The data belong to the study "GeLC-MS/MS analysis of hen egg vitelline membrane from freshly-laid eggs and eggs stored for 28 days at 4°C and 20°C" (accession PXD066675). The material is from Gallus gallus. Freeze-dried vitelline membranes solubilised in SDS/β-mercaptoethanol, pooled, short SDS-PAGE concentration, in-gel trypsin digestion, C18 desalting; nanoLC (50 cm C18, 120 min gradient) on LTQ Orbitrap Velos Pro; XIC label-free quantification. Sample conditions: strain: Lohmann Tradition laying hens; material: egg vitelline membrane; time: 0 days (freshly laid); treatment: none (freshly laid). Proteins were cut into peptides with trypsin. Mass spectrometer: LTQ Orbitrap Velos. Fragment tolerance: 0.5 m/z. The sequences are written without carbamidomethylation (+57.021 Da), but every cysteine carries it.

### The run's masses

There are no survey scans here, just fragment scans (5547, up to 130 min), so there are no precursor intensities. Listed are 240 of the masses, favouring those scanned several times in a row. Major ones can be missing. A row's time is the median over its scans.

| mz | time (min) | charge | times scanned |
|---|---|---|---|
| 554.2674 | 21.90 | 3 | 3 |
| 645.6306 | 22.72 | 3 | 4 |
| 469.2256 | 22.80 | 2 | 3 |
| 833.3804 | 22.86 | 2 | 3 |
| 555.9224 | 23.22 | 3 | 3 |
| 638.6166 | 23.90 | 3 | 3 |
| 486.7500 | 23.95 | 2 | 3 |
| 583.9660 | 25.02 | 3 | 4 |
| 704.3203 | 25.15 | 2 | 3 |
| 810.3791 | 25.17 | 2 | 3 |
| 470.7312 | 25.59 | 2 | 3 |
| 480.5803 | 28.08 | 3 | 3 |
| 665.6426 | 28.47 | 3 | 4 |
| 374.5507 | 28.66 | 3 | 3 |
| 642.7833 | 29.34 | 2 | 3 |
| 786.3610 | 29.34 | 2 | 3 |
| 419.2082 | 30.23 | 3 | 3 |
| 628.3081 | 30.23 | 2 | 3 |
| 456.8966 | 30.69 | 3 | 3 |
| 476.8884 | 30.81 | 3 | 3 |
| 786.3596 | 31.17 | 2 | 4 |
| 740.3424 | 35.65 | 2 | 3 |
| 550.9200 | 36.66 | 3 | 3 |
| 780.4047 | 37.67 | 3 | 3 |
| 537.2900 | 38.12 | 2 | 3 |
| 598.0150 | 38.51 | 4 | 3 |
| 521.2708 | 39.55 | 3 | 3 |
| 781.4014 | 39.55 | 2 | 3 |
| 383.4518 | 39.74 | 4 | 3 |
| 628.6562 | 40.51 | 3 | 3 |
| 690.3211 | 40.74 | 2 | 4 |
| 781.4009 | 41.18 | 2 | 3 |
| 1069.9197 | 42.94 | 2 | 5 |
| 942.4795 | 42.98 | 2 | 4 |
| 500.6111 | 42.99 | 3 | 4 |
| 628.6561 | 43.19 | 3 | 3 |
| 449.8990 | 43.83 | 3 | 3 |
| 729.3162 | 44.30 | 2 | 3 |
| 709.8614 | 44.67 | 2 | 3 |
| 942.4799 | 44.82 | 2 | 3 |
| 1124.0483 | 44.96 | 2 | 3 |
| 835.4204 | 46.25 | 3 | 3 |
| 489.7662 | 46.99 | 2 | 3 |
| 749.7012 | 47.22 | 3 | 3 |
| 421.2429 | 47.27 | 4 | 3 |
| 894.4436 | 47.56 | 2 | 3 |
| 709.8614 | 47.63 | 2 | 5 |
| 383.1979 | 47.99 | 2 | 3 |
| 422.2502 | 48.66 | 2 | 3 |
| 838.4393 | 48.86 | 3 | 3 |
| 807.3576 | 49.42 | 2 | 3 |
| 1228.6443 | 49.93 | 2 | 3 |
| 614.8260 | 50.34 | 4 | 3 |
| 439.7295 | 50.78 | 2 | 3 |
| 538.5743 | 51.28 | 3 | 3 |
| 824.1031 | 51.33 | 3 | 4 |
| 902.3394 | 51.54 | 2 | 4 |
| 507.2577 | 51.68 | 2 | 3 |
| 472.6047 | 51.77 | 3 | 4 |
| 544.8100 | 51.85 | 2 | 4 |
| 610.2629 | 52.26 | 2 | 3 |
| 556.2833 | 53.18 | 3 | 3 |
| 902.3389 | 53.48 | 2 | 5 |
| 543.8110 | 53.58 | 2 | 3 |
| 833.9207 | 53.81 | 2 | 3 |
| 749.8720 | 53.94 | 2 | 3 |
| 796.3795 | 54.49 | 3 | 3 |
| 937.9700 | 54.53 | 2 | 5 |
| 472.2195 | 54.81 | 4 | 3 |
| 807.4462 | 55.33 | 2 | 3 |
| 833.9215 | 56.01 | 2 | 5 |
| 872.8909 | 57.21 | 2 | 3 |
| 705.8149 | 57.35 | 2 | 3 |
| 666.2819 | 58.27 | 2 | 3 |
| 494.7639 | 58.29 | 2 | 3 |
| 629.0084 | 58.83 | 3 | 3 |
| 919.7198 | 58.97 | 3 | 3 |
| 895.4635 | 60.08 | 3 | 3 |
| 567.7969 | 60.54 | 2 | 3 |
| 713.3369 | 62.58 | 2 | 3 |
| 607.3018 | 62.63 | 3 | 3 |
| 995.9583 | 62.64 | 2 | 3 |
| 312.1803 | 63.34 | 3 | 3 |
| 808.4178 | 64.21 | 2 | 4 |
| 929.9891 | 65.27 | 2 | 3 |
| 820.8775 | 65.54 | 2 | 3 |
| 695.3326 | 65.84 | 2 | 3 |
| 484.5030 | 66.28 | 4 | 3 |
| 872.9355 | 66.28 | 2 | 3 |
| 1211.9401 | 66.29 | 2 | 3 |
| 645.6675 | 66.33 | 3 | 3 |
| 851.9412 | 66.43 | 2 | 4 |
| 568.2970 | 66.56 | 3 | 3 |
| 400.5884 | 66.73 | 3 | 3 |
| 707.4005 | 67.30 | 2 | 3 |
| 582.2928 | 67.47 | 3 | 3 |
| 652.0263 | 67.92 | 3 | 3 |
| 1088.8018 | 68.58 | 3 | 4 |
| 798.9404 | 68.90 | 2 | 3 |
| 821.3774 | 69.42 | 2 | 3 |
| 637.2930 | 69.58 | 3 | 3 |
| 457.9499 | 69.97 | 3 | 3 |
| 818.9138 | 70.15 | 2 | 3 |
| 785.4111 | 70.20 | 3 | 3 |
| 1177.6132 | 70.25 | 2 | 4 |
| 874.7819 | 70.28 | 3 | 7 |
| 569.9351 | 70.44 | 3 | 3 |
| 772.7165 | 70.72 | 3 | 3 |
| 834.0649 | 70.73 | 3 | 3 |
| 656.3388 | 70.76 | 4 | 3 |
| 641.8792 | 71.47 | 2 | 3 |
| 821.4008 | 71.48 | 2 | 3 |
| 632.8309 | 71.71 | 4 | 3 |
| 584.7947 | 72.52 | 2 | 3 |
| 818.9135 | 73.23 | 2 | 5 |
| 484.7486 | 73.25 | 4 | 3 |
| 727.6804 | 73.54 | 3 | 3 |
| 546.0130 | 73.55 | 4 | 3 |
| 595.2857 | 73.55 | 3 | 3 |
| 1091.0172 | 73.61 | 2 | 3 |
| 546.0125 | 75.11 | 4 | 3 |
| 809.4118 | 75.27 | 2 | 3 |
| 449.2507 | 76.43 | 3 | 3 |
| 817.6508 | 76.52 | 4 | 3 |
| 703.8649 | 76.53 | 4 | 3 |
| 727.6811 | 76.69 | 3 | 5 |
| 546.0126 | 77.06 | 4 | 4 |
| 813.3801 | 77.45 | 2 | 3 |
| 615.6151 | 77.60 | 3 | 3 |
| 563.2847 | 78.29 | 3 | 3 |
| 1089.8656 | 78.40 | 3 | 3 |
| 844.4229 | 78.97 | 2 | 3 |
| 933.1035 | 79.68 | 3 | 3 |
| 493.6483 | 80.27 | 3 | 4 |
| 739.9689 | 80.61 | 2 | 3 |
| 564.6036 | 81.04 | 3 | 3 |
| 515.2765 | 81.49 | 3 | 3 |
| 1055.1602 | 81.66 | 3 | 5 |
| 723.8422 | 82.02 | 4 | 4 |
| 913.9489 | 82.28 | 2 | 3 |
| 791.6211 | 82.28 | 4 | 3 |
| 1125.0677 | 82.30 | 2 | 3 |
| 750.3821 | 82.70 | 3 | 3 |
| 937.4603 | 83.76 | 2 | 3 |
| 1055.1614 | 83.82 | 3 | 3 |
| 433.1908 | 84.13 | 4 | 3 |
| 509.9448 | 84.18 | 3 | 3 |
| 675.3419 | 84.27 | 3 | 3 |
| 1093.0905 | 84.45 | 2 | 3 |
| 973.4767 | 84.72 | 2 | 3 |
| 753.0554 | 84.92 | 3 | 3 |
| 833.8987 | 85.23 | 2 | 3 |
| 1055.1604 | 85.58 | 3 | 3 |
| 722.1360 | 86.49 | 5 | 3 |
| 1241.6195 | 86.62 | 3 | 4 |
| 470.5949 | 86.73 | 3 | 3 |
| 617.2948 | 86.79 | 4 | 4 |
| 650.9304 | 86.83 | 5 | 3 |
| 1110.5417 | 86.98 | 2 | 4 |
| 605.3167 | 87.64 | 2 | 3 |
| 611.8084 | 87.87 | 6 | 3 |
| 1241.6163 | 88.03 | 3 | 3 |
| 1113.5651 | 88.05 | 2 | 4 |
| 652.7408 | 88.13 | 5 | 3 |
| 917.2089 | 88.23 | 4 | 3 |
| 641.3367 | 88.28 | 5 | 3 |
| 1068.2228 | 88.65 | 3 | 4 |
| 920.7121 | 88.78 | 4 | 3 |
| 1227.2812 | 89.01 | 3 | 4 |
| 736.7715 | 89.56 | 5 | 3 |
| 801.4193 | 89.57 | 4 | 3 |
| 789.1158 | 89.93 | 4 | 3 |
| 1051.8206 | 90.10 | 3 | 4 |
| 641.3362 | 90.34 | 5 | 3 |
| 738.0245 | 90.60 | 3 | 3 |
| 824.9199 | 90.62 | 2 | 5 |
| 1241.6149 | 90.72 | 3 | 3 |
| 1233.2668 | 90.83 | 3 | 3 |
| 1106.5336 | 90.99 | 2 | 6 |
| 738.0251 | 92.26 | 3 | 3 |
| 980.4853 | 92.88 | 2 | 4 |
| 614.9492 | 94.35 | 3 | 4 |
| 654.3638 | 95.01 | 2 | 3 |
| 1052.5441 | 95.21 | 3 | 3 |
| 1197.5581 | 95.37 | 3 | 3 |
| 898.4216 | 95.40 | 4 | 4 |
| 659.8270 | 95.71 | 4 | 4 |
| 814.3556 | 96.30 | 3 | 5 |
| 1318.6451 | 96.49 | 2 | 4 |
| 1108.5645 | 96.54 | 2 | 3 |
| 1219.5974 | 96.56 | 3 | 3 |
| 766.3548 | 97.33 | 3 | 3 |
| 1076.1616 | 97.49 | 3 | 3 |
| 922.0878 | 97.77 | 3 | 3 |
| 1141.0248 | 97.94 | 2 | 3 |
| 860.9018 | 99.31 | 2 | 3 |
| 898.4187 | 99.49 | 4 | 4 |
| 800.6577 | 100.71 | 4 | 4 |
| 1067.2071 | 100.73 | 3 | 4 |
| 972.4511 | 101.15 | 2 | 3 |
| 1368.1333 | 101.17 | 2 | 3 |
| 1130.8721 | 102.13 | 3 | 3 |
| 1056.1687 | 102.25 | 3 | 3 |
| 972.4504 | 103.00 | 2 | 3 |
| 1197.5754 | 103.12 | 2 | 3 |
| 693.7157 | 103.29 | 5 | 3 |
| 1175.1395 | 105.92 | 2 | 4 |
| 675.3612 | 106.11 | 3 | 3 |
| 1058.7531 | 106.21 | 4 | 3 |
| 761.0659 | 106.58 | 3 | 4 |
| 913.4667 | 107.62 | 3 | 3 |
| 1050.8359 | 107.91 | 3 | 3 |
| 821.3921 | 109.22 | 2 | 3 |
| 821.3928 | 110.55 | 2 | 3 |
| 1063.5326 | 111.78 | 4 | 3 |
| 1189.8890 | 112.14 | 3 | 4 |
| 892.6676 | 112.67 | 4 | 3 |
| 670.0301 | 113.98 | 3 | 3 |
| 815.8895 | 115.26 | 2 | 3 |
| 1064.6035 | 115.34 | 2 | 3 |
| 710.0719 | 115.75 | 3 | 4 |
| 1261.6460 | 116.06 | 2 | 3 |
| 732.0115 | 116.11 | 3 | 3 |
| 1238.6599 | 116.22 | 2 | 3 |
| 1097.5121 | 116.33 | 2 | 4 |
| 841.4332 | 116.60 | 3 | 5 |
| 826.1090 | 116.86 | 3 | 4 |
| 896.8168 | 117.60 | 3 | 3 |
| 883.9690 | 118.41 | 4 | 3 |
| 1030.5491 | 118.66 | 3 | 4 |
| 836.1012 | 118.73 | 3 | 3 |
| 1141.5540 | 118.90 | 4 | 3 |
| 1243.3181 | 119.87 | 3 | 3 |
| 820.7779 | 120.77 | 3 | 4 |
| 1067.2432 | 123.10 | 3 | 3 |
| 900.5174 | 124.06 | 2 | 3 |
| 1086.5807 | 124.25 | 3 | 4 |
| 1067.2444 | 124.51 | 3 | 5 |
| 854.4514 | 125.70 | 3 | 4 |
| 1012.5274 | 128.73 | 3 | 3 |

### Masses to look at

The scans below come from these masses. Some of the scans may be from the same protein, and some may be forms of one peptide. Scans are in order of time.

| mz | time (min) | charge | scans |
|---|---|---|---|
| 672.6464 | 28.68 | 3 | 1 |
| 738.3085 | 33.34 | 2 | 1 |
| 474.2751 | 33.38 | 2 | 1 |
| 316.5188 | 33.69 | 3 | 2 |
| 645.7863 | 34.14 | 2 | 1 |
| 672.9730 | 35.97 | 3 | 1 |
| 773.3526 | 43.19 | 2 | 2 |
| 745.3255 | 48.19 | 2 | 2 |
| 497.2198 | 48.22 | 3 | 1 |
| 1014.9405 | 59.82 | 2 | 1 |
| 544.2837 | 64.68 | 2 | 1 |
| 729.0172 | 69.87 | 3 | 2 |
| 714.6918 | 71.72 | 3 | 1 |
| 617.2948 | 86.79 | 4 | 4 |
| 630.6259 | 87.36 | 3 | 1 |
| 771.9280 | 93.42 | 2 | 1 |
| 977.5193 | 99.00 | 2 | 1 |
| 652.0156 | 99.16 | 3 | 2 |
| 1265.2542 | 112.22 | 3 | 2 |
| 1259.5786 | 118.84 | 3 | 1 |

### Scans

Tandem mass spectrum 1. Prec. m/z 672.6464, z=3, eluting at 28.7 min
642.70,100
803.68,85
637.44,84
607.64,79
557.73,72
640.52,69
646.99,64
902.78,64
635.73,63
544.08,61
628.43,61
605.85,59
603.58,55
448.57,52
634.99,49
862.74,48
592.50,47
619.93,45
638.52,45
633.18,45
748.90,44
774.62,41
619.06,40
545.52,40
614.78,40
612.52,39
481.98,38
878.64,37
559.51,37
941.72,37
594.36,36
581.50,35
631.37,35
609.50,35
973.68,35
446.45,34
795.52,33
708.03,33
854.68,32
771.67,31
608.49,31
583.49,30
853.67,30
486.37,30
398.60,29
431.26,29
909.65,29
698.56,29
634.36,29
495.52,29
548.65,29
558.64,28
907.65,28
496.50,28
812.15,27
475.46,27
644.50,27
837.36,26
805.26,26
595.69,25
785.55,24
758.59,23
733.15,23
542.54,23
Putative IDs:
- HNGHYGETM[Oxidation]AVSLQVDGGK - almost certain, 99%
From: Polymeric immunoglobulin receptor (PIGR, A0A8V1ACV0)
Annotated peaks: 398.60 is b7^2+, 446.45 is b4, 475.46 is y5, 603.58 is y6, 607.64 is b11^2+, 609.50 is b5, 698.56 is y7-18 or b13-18^2+, 771.67 is b14^2+, 785.55 is y8-18, 795.52 is b7, 803.68 is y8, 812.15 is b15-18^2+, 854.68 is y16^2+, 878.64 is b16^2+, 902.78 is y9, 973.68 is y10

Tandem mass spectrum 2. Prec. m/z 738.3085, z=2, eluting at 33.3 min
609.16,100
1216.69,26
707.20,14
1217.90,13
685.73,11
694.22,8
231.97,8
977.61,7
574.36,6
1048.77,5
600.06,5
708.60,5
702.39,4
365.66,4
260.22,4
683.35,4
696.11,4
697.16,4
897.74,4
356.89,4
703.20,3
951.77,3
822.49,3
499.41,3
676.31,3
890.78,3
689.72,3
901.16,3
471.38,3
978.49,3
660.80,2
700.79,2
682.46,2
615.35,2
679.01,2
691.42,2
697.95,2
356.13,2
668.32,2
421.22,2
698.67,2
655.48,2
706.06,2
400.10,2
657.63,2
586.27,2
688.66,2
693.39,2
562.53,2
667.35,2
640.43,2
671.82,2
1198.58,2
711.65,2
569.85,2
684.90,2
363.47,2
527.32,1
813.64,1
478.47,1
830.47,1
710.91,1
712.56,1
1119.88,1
Putative IDs:
- CVPAASCPCYYK - highly likely, 90%
From: VWFD domain-containing protein (MUC5ACL, A0A8V0ZNE4)
Annotated peaks: 260.22 is b2, 471.38 is a5, 499.41 is b5, 609.16 is y10^2+, 615.35 is y4-18, 977.61 is y7, 978.49 is y7 iso1, 1048.77 is y8, 1216.69 is y10

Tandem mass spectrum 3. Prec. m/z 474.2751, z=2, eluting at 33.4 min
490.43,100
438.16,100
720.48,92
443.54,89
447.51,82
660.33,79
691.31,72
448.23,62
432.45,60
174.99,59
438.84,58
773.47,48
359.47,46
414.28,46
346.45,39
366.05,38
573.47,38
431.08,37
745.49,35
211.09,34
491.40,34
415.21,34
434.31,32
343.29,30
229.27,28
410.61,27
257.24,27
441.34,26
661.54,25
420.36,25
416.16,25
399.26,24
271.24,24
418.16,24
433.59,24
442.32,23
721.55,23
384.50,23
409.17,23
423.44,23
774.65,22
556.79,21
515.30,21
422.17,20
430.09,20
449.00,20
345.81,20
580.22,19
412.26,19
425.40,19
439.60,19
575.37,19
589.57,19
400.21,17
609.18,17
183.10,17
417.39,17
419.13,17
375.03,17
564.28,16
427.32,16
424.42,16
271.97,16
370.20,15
Putative IDs:
- ARFDVALR - almost certain, 99%
From: Long intergenic non-protein coding RNA 954 (LINC00954, A0A8V0XAA5)
Annotated peaks: 174.99 is y1, 271.24 is y2-17, 359.47 is y3, 438.84 is y7^2+, 441.34 is y4-17, 490.43 is b4, 491.40 is b4 iso1, 573.47 is y5, 589.57 is b5, 660.33 is b6, 720.48 is y6, 721.55 is y6 iso1, 773.47 is b7, 774.65 is b7 iso1

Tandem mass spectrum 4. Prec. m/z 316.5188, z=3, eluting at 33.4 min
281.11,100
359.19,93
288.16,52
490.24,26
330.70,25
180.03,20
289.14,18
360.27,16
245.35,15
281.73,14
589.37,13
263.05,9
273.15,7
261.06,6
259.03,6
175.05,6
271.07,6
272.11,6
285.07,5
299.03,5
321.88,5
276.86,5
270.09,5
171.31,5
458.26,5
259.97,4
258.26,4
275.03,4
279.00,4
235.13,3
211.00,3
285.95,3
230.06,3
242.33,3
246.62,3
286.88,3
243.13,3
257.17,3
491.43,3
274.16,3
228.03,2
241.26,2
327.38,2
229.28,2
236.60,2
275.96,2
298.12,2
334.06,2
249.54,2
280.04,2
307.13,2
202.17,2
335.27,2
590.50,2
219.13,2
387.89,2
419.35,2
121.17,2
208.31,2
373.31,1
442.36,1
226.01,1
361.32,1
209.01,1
Same neutral mass as scan 3, at another charge and at about the same time. The peaks in common include that scan's b4, b5, y1 and y3.
Putative IDs:
- ARFDVALR - almost certain, 98%
From: Long intergenic non-protein coding RNA 954 (LINC00954, A0A8V0XAA5)
Annotated peaks: 175.05 is y1, 180.03 is y3^2+, 228.03 is b2, 245.35 is b4^2+, 288.16 is y2, 330.70 is b6^2+, 359.19 is y3, 360.27 is y3 iso1, 458.26 is y4, 490.24 is b4, 491.43 is b4 iso1, 589.37 is b5, 590.50 is b5 iso1

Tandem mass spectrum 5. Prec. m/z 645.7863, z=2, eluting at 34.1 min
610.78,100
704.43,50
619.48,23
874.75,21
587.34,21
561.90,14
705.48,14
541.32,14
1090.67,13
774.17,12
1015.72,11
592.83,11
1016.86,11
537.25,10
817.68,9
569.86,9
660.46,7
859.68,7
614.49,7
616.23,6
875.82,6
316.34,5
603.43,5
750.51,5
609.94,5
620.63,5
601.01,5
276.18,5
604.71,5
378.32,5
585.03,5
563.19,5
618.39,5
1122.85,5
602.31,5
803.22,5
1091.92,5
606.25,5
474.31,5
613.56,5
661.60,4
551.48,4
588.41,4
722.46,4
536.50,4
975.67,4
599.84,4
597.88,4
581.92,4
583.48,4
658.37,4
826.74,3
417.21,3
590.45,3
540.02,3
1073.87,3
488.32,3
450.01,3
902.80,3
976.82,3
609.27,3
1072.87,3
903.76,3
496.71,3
Putative IDs:
- AEDTGIYYCAK - almost certain, 99%
From: Ig-like domain-containing protein (A0A8V0XLK0)
Annotated peaks: 316.34 is b3, 378.32 is y3, 417.21 is b4, 474.31 is b5, 541.32 is y4, 587.34 is b6, 588.41 is b6 iso1, 704.43 is y5, 705.48 is y5 iso1, 750.51 is b7, 817.68 is y6, 874.75 is y7, 875.82 is y7 iso1, 975.67 is y8, 1090.67 is y9

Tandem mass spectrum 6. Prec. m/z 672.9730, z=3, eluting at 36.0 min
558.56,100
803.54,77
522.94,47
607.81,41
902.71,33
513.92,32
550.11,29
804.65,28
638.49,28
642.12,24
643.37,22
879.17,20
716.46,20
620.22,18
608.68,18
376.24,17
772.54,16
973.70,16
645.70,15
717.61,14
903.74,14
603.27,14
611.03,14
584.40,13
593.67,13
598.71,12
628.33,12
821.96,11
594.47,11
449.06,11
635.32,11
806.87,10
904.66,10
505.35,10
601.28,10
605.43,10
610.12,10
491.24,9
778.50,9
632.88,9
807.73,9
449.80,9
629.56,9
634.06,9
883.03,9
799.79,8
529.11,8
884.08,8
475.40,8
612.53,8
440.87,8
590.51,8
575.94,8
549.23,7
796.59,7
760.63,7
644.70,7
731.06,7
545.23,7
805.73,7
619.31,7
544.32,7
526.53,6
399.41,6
Against scan 1, this peptide measures about 0.98 Da heavier. Recurring here: scan 1's b11^2+, y5, y6, y8, y9 and y10.
Putative IDs:
- HN[Deamidated]GHYGETM[Oxidation]AVSLQVDGGK - highly likely, 90%
From: Polymeric immunoglobulin receptor (PIGR, A0A8V1ACV0)
Annotated peaks: 376.24 is y4, 475.40 is y5, 513.92 is b9-18^2+, 522.94 is b9^2+, 558.56 is b10^2+, 603.27 is y6, 607.81 is b11^2+, 716.46 is y7, 796.59 is b7, 803.54 is y8, 804.65 is y8 iso1, 879.17 is b16^2+, 883.03 is y17^2+, 902.71 is y9, 903.74 is y9 iso1, 973.70 is y10

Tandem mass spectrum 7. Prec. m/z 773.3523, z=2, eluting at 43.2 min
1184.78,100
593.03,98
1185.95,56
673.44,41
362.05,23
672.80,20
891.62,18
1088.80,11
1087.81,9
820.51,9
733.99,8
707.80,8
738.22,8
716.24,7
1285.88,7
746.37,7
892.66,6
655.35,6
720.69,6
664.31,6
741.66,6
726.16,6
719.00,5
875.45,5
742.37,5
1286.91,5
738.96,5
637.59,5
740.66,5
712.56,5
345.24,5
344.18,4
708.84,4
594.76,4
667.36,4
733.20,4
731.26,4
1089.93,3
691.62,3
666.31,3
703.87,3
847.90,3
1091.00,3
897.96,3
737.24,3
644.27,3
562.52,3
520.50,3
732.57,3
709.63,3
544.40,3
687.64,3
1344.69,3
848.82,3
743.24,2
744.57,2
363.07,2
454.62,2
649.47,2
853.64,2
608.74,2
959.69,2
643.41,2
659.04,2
Putative IDs:
- NSCPPVAEEFGNPK - almost certain, 99%
From: Glutathione peroxidase (GPX3, A0A8V0YPR6)
Annotated peaks: 344.18 is b3-18, 345.24 is b3-17, 362.05 is b3, 363.07 is b3 iso1, 562.52 is y5, 593.03 is y11^2+, 655.35 is b6, 672.80 is y12^2+, 691.62 is y6, 820.51 is y7, 891.62 is y8, 892.66 is y8 iso1, 1087.81 is y10, 1184.78 is y11, 1185.95 is y11 iso1, 1344.69 is y12

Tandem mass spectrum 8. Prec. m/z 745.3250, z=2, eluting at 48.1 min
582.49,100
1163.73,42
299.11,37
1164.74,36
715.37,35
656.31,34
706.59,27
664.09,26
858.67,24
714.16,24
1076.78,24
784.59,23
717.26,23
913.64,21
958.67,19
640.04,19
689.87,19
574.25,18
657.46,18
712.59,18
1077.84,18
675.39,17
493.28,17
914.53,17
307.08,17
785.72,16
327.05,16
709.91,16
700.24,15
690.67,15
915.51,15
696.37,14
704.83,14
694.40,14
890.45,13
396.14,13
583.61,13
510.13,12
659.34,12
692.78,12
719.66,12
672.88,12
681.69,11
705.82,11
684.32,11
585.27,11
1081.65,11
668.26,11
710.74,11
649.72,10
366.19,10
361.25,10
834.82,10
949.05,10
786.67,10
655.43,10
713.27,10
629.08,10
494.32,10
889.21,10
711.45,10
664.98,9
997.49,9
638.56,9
Putative IDs:
- YYSYEKYWCK - almost certain, 99%
From: Polymeric immunoglobulin receptor (PIGR, A0A8V1ACV0)
Annotated peaks: 299.11 is a2, 493.28 is y3, 582.49 is y8^2+, 638.56 is y4-18, 656.31 is y4, 657.46 is y4 iso1, 706.59 is b5, 784.59 is y5, 913.64 is y6, 997.49 is b7, 1076.78 is y7, 1077.84 is y7 iso1, 1163.73 is y8, 1164.74 is y8 iso1

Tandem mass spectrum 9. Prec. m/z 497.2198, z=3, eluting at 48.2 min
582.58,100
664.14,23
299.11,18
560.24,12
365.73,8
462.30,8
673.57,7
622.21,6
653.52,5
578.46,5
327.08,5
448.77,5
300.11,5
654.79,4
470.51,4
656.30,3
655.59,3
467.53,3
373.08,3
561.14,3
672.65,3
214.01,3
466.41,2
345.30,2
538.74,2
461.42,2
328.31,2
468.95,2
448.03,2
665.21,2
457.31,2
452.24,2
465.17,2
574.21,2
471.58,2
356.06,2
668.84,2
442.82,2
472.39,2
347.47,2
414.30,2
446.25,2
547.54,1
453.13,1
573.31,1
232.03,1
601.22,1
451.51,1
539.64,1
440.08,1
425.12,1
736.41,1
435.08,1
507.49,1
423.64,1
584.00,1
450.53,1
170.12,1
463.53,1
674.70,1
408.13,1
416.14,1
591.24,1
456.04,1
Putative IDs:
- YYSYEKYWCK - highly likely, 90%
From: Polymeric immunoglobulin receptor (PIGR, A0A8V1ACV0)
Annotated peaks: 299.11 is a2, 327.08 is b2, 457.31 is y6^2+, 538.74 is y7^2+, 560.24 is b4-17, 561.14 is b4-17 iso1, 582.58 is y8^2+, 656.30 is y4, 664.14 is y9^2+

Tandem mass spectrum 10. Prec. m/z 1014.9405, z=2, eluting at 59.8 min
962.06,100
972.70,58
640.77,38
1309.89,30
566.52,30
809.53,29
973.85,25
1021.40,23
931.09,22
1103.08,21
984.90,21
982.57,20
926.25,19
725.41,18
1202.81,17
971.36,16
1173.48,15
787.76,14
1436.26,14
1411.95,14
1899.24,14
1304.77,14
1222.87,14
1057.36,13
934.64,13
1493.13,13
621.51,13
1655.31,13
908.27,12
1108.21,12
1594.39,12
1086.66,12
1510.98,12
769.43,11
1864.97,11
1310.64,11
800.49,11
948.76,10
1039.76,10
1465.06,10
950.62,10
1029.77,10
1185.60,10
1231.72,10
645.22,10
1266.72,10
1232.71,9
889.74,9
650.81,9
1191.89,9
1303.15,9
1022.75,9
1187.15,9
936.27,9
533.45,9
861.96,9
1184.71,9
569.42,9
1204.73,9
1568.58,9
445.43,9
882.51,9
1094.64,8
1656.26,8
Putative IDs:
- ITCSGGGSSSYYGWYQQK - highly likely, 90%
From: Ig-like domain-containing protein (A0A8V0ZXT4)
Annotated peaks: 566.52 is y4, 809.53 is y6, 908.27 is y16^2+, 972.70 is y7, 973.85 is y7 iso1, 1039.76 is b11-18, 1202.81 is b12-18, 1204.73 is y9-18, 1222.87 is y9, 1309.89 is y10, 1510.98 is y13, 1864.97 is b17-18

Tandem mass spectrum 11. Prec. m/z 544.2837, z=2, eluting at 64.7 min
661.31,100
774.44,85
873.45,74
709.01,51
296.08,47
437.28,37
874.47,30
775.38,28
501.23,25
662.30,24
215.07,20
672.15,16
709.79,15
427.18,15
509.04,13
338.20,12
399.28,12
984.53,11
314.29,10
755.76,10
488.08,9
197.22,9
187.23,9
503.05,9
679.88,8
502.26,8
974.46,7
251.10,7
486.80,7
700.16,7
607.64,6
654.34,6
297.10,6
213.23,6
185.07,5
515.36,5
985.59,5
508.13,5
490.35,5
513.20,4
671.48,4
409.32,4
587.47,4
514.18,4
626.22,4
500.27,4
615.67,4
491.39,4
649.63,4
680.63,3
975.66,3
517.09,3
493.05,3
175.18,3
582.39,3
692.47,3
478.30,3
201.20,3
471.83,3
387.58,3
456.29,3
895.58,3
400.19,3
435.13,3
Putative IDs:
- LTVLCYYR - almost certain, 99%
From: Long intergenic non-protein coding RNA 954 (LINC00954, A0A8V0XAA5)
Annotated peaks: 175.18 is y1, 187.23 is a2, 197.22 is b2-18, 215.07 is b2, 296.08 is b3-18, 314.29 is b3, 338.20 is y2, 399.28 is a4, 409.32 is b4-18, 427.18 is b4, 437.28 is y6^2+, 488.08 is y7^2+, 501.23 is y3, 502.26 is y3 iso1, 587.47 is b5, 661.31 is y4, 662.30 is y4 iso1, 774.44 is y5, 775.38 is y5 iso1, 873.45 is y6, 874.47 is y6 iso1, 974.46 is y7, 975.66 is y7 iso1

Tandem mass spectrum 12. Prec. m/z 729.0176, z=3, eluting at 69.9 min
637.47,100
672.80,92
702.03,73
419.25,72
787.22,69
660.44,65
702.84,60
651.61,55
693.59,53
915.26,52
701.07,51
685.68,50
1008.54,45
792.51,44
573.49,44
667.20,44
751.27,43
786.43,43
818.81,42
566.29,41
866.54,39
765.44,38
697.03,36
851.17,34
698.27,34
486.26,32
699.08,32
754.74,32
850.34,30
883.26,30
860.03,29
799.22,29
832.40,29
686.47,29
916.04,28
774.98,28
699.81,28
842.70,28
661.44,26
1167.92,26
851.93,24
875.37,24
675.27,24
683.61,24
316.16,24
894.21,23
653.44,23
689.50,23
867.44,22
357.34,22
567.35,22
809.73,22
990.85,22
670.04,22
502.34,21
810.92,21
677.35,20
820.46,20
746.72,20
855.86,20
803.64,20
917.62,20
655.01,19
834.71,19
Putative IDs:
- GLWEKAFKDEDTQAM[Oxidation]PFR - almost certain, 99%
From: Ovalbumin (SERPINB14, P01012)
Annotated peaks: 357.34 is b3, 419.25 is y3, 486.26 is b4, 566.29 is y4, 637.47 is y5, 660.44 is b11^2+, 677.35 is y11^2+, 751.27 is y12^2+, 765.44 is y6, 774.98 is b13^2+, 786.43 is y13^2+, 832.40 is b7, 850.34 is y14^2+, 866.54 is y7, 867.44 is y7 iso1, 915.26 is y15^2+

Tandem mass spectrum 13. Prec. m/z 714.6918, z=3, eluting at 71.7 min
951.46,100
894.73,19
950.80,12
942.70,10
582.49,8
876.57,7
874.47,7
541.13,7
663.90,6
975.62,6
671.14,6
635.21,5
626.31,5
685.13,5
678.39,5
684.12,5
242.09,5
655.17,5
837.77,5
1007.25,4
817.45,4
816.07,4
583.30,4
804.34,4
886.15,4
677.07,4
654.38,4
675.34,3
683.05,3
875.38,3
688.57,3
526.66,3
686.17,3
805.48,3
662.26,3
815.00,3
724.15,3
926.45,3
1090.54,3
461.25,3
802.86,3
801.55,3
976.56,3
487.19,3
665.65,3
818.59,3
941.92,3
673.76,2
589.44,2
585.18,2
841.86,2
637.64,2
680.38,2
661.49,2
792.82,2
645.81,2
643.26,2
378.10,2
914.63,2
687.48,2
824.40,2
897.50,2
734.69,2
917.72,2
Compared with scan 5, this peptide measures about 851.50 Da heavier. Recurring here: that scan's y3, y4, y6, y7, y8 and y9.
Putative IDs:
- LQLNNLRAEDTGIYYCAK - almost certain, 99%
From: Ig-like domain-containing protein (A0A8V0XLK0)
Annotated peaks: 242.09 is b2, 378.10 is y3, 541.13 is y4, 645.81 is y11^2+, 817.45 is y6, 818.59 is y6 iso1, 874.47 is y7, 875.38 is y7 iso1, 894.73 is y15^2+, 951.46 is y16^2+, 975.62 is y8, 976.56 is y8 iso1, 1090.54 is y9

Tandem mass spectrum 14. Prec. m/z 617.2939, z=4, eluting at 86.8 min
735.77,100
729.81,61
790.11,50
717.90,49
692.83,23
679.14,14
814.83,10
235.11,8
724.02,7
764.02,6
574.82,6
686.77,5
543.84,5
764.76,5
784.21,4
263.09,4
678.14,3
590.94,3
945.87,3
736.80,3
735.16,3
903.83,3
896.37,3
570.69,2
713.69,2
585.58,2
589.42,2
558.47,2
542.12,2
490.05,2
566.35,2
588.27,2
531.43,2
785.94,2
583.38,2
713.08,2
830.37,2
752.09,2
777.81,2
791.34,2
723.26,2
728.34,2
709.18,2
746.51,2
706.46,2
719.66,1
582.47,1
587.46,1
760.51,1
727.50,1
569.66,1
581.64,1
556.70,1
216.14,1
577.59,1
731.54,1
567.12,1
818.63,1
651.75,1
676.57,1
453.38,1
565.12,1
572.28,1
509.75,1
Putative IDs:
- VYEGKVYTGLCNWYEKWDR - almost certain, 99%
From: Metalloproteinase inhibitor 3 (TIMP3, P26652)
Annotated peaks: 235.11 is a2, 263.09 is b2, 679.14 is y9^2+, 692.83 is b12^2+, 735.77 is y10^2+ or y17^3+, 764.02 is y11^2+, 790.11 is y18^3+, 814.83 is y12^2+, 896.37 is y6

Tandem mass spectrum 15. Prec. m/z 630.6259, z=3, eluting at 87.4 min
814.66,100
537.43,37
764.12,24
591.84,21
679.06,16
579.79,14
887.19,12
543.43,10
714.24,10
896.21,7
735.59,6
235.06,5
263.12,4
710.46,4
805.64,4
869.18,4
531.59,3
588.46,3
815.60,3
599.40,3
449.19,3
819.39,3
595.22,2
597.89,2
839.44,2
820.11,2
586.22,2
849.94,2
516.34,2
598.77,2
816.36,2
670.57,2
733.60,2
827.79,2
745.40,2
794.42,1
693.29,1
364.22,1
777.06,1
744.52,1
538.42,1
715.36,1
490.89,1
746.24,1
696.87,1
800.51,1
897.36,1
Against scan 14, this peptide measures about 576.29 Da lighter. The peaks in common include that scan's b2, y9^2+, y11^2+ and y12^2+.
Putative IDs:
- VYTGLCNWYEKWDR - almost certain, 99%
From: Metalloproteinase inhibitor 3 (TIMP3, P26652)
Annotated peaks: 235.06 is a2, 263.12 is b2, 516.34 is b5-18, 537.43 is y12-18^3+, 543.43 is y12^3+, 586.22 is y4-18, 591.84 is y13-18^3+, 679.06 is y9^2+, 735.59 is y10^2+, 764.12 is y11^2+, 814.66 is y12^2+, 887.19 is y13-18^2+

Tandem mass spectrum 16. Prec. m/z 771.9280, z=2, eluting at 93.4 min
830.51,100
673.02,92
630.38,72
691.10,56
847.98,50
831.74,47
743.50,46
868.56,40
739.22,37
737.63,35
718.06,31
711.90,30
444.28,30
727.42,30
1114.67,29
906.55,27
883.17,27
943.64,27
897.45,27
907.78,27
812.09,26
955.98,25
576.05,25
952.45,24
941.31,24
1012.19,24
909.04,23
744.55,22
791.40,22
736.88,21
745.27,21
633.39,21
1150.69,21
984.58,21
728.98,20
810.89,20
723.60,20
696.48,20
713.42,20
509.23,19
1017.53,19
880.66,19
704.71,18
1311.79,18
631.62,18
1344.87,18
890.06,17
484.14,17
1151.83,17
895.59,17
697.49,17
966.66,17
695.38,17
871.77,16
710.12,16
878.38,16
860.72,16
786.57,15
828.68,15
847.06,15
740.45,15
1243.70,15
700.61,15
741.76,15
Putative IDs:
- VVTEGNLSLGELVGR - almost certain, 99%
From: Complement C8 gamma chain (C8G, A0A8V1A8R6)
Annotated peaks: 444.28 is y4, 630.38 is y6, 673.02 is y13^2+, 695.38 is b7-18, 696.48 is b7-17, 713.42 is b7, 743.50 is y7, 744.55 is y7 iso1, 830.51 is y8, 895.59 is b9-18, 943.64 is y9, 952.45 is b10-18, 1114.67 is y11, 1243.70 is y12, 1311.79 is b13, 1344.87 is y13

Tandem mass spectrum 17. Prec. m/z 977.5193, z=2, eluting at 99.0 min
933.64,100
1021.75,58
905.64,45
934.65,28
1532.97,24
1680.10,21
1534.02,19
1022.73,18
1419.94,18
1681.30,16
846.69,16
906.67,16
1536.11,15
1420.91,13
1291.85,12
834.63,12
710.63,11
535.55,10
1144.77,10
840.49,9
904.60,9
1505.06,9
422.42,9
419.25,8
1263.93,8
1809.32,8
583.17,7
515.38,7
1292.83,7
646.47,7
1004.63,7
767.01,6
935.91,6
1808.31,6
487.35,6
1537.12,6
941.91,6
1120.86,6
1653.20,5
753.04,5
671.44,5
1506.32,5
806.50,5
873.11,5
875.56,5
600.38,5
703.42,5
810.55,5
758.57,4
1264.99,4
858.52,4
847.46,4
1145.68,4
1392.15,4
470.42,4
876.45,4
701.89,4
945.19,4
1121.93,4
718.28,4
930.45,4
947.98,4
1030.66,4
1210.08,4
Putative IDs:
- YVRPGGGFVPNFQLFQK - almost certain, 99%
From: Glutathione peroxidase (GPX3, A0A8V0YPR6)
Annotated peaks: 419.25 is b3, 422.42 is y3, 535.55 is y4, 710.63 is b13^2+, 810.55 is y6, 834.63 is b8, 846.69 is y15^2+, 904.60 is b16^2+, 905.64 is a9, 933.64 is b9, 934.65 is b9 iso1, 1004.63 is y8-17, 1021.75 is y8, 1022.73 is y8 iso1, 1030.66 is b10, 1120.86 is y9, 1121.93 is y9 iso1, 1144.77 is b11, 1145.68 is b11 iso1, 1263.93 is a12, 1291.85 is b12, 1292.83 is b12 iso1, 1419.94 is b13, 1420.91 is b13 iso1, 1505.06 is a14, 1532.97 is b14, 1534.02 is b14 iso1, 1536.11 is y14, 1537.12 is y14 iso1, 1680.10 is b15, 1681.30 is b15 iso1

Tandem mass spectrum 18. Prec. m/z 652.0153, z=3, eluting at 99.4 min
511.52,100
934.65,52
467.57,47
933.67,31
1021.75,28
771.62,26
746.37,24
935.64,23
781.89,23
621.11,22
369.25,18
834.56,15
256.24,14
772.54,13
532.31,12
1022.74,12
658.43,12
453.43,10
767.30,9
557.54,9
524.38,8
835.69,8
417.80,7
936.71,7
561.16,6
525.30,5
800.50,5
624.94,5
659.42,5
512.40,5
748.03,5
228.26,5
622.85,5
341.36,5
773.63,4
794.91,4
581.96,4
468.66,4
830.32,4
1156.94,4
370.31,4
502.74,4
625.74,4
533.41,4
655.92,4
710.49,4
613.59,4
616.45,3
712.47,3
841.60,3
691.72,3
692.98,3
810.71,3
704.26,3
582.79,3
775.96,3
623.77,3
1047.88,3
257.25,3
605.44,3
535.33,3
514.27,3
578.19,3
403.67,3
Same neutral mass as scan 17, in a different charge state and at about the same time. Shared peaks include that scan's b8, b9, b13^2+, y4, y6 and y8.
Putative IDs:
- YVRPGGGFVPNFQLFQK - highly likely, 90%
From: Glutathione peroxidase (GPX3, A0A8V0YPR6)
Annotated peaks: 417.80 is b8^2+, 467.57 is b9^2+, 511.52 is y8^2+, 535.33 is y4, 561.16 is y9^2+, 691.72 is y12^2+, 710.49 is b13^2+, 767.30 is b14^2+, 810.71 is y6, 834.56 is b8, 835.69 is b8 iso1, 933.67 is b9, 1021.75 is y8, 1022.74 is y8 iso1

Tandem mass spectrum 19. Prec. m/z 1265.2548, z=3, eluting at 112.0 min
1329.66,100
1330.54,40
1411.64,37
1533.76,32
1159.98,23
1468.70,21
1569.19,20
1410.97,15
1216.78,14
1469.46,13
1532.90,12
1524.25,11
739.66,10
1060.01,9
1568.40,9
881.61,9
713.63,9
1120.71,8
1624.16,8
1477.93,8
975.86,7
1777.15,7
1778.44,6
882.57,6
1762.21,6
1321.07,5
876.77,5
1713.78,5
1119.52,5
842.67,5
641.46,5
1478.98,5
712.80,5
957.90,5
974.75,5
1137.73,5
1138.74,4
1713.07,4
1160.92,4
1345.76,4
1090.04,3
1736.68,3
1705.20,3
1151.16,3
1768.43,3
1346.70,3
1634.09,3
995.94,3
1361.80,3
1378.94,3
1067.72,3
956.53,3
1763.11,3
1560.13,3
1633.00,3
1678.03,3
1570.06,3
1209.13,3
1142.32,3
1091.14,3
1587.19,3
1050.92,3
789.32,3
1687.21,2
Putative IDs:
- QIECQAEDYPEISIEQVGQVVQCDVHYGLVCK - almost certain, 99%
From: VWFD domain-containing protein (MUC5ACL, A0A8V0ZNE4)
Annotated peaks: 641.46 is b5-18, 713.63 is b6-17, 739.66 is y6, 789.32 is y13^2+, 842.67 is b7-17, 876.77 is y7, 881.61 is y15^2+, 974.75 is b8, 975.86 is y8, 1060.01 is y18^2+, 1120.71 is b9-17, 1137.73 is b9, 1159.98 is y20^2+, 1345.76 is b11-18, 1361.80 is y11-17, 1378.94 is y11, 1468.70 is y25^2+, 1477.93 is y12, 1478.98 is y12 iso1, 1532.90 is y26^2+, 1568.40 is y27^2+, 1705.20 is y14, 1762.21 is y15, 1763.11 is y15 iso1, 1777.15 is y30^2+

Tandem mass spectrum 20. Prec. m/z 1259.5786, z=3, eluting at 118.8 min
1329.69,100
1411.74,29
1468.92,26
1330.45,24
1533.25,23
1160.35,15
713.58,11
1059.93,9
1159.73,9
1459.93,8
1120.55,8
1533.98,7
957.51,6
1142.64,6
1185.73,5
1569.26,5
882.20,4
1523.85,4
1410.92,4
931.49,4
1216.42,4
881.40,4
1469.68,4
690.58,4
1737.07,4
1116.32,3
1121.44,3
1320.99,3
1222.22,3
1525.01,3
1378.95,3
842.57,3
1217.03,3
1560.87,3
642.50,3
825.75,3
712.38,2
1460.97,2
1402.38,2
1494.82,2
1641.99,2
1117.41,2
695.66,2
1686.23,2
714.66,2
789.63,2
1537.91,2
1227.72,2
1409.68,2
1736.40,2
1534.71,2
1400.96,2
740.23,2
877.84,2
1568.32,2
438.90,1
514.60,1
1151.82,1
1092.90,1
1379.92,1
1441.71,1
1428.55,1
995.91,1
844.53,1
Compared with scan 19, the neutral mass is about 17.03 Da lighter. Shared peaks include that scan's y11, y18^2+ and y20^2+. Moved by the same mass: scan 19's b8 to 957.51, b9 to 1120.55.
Putative IDs:
- [Gln->pyro-Glu]-QIECQAEDYPEISIEQVGQVVQCDVHYGLVCK - highly likely, 90%
From: VWFD domain-containing protein (MUC5ACL, A0A8V0ZNE4)
Annotated peaks: 642.50 is b5, 713.58 is b6, 714.66 is b6 iso1, 842.57 is b7, 957.51 is b8, 1059.93 is y18^2+, 1116.32 is y19^2+, 1120.55 is b9, 1121.44 is b9 iso1, 1159.73 is y20^2+, 1216.42 is y21^2+, 1378.95 is y11, 1379.92 is y11 iso1, 1410.92 is y24^2+, 1523.85 is y26-18^2+, 1641.99 is b14-18

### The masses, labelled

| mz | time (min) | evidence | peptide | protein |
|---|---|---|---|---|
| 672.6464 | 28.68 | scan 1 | HNGHYGETM[Oxidation]AVSLQVDGGK | PIGR |
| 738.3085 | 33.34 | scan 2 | CVPAASCPCYYK | MUC5ACL |
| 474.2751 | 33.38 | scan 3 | ARFDVALR | Long intergenic non-protein coding RNA 954 (A0A8V0XAA5) |
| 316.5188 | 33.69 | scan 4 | ARFDVALR | Long intergenic non-protein coding RNA 954 (A0A8V0XAA5) |
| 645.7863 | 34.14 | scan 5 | AEDTGIYYCAK | Ig-like domain-containing protein (A0A8V0XLK0) |
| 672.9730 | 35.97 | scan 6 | HN[Deamidated]GHYGETM[Oxidation]AVSLQVDGGK | PIGR |
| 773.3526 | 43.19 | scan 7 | NSCPPVAEEFGNPK | GPX3 |
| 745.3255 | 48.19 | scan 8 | YYSYEKYWCK | PIGR |
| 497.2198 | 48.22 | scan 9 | YYSYEKYWCK | PIGR |
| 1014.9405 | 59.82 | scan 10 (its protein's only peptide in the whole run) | ITCSGGGSSSYYGWYQQK | Ig-like domain-containing protein (A0A8V0ZXT4) (rests on one peptide) |
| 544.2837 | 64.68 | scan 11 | LTVLCYYR | Long intergenic non-protein coding RNA 954 (A0A8V0XAA5) |
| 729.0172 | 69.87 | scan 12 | GLWEKAFKDEDTQAM[Oxidation]PFR | SERPINB14 |
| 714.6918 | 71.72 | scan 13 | LQLNNLRAEDTGIYYCAK | Ig-like domain-containing protein (A0A8V0XLK0) |
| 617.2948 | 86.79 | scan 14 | VYEGKVYTGLCNWYEKWDR | TIMP3 |
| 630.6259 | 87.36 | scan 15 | VYTGLCNWYEKWDR | TIMP3 |
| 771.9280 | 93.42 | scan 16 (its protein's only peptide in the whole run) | VVTEGNLSLGELVGR | C8G (rests on one peptide) |
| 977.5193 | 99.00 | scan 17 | YVRPGGGFVPNFQLFQK | GPX3 |
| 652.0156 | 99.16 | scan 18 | YVRPGGGFVPNFQLFQK | GPX3 |
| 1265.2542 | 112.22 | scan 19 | QIECQAEDYPEISIEQVGQVVQCDVHYGLVCK | MUC5ACL |
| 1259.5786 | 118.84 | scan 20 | [Gln->pyro-Glu]-QIECQAEDYPEISIEQVGQVVQCDVHYGLVCK | MUC5ACL |

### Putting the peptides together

- Scans 1, 6, 8 and 9: 2 peptides of Polymeric immunoglobulin receptor (PIGR, A0A8V1ACV0). These scans cover residues 397-406 and 457-475 of its 661 residues.
- Scans 2, 19 and 20: 2 peptides of VWFD domain-containing protein (MUC5ACL, A0A8V0ZNE4). These scans cover residues 759-770 and 1946-1977 of its 2139 residues.
- Scans 3, 4 and 11: 2 peptides of Long intergenic non-protein coding RNA 954 (LINC00954, A0A8V0XAA5). These scans cover residues 572-579 and 693-700 of its 911 residues.
- Scans 5 and 13: 2 peptides of Ig-like domain-containing protein (A0A8V0XLK0). These scans cover residues 100-117 of its 568 residues.
- Scans 7, 17 and 18: 2 peptides of Glutathione peroxidase (GPX3, A0A8V0YPR6). These scans cover residues 123-139 and 156-169 of its 223 residues.
- Scans 14 and 15: 2 peptides of Metalloproteinase inhibitor 3 (TIMP3, P26652). These scans cover residues 109-127 of its 212 residues.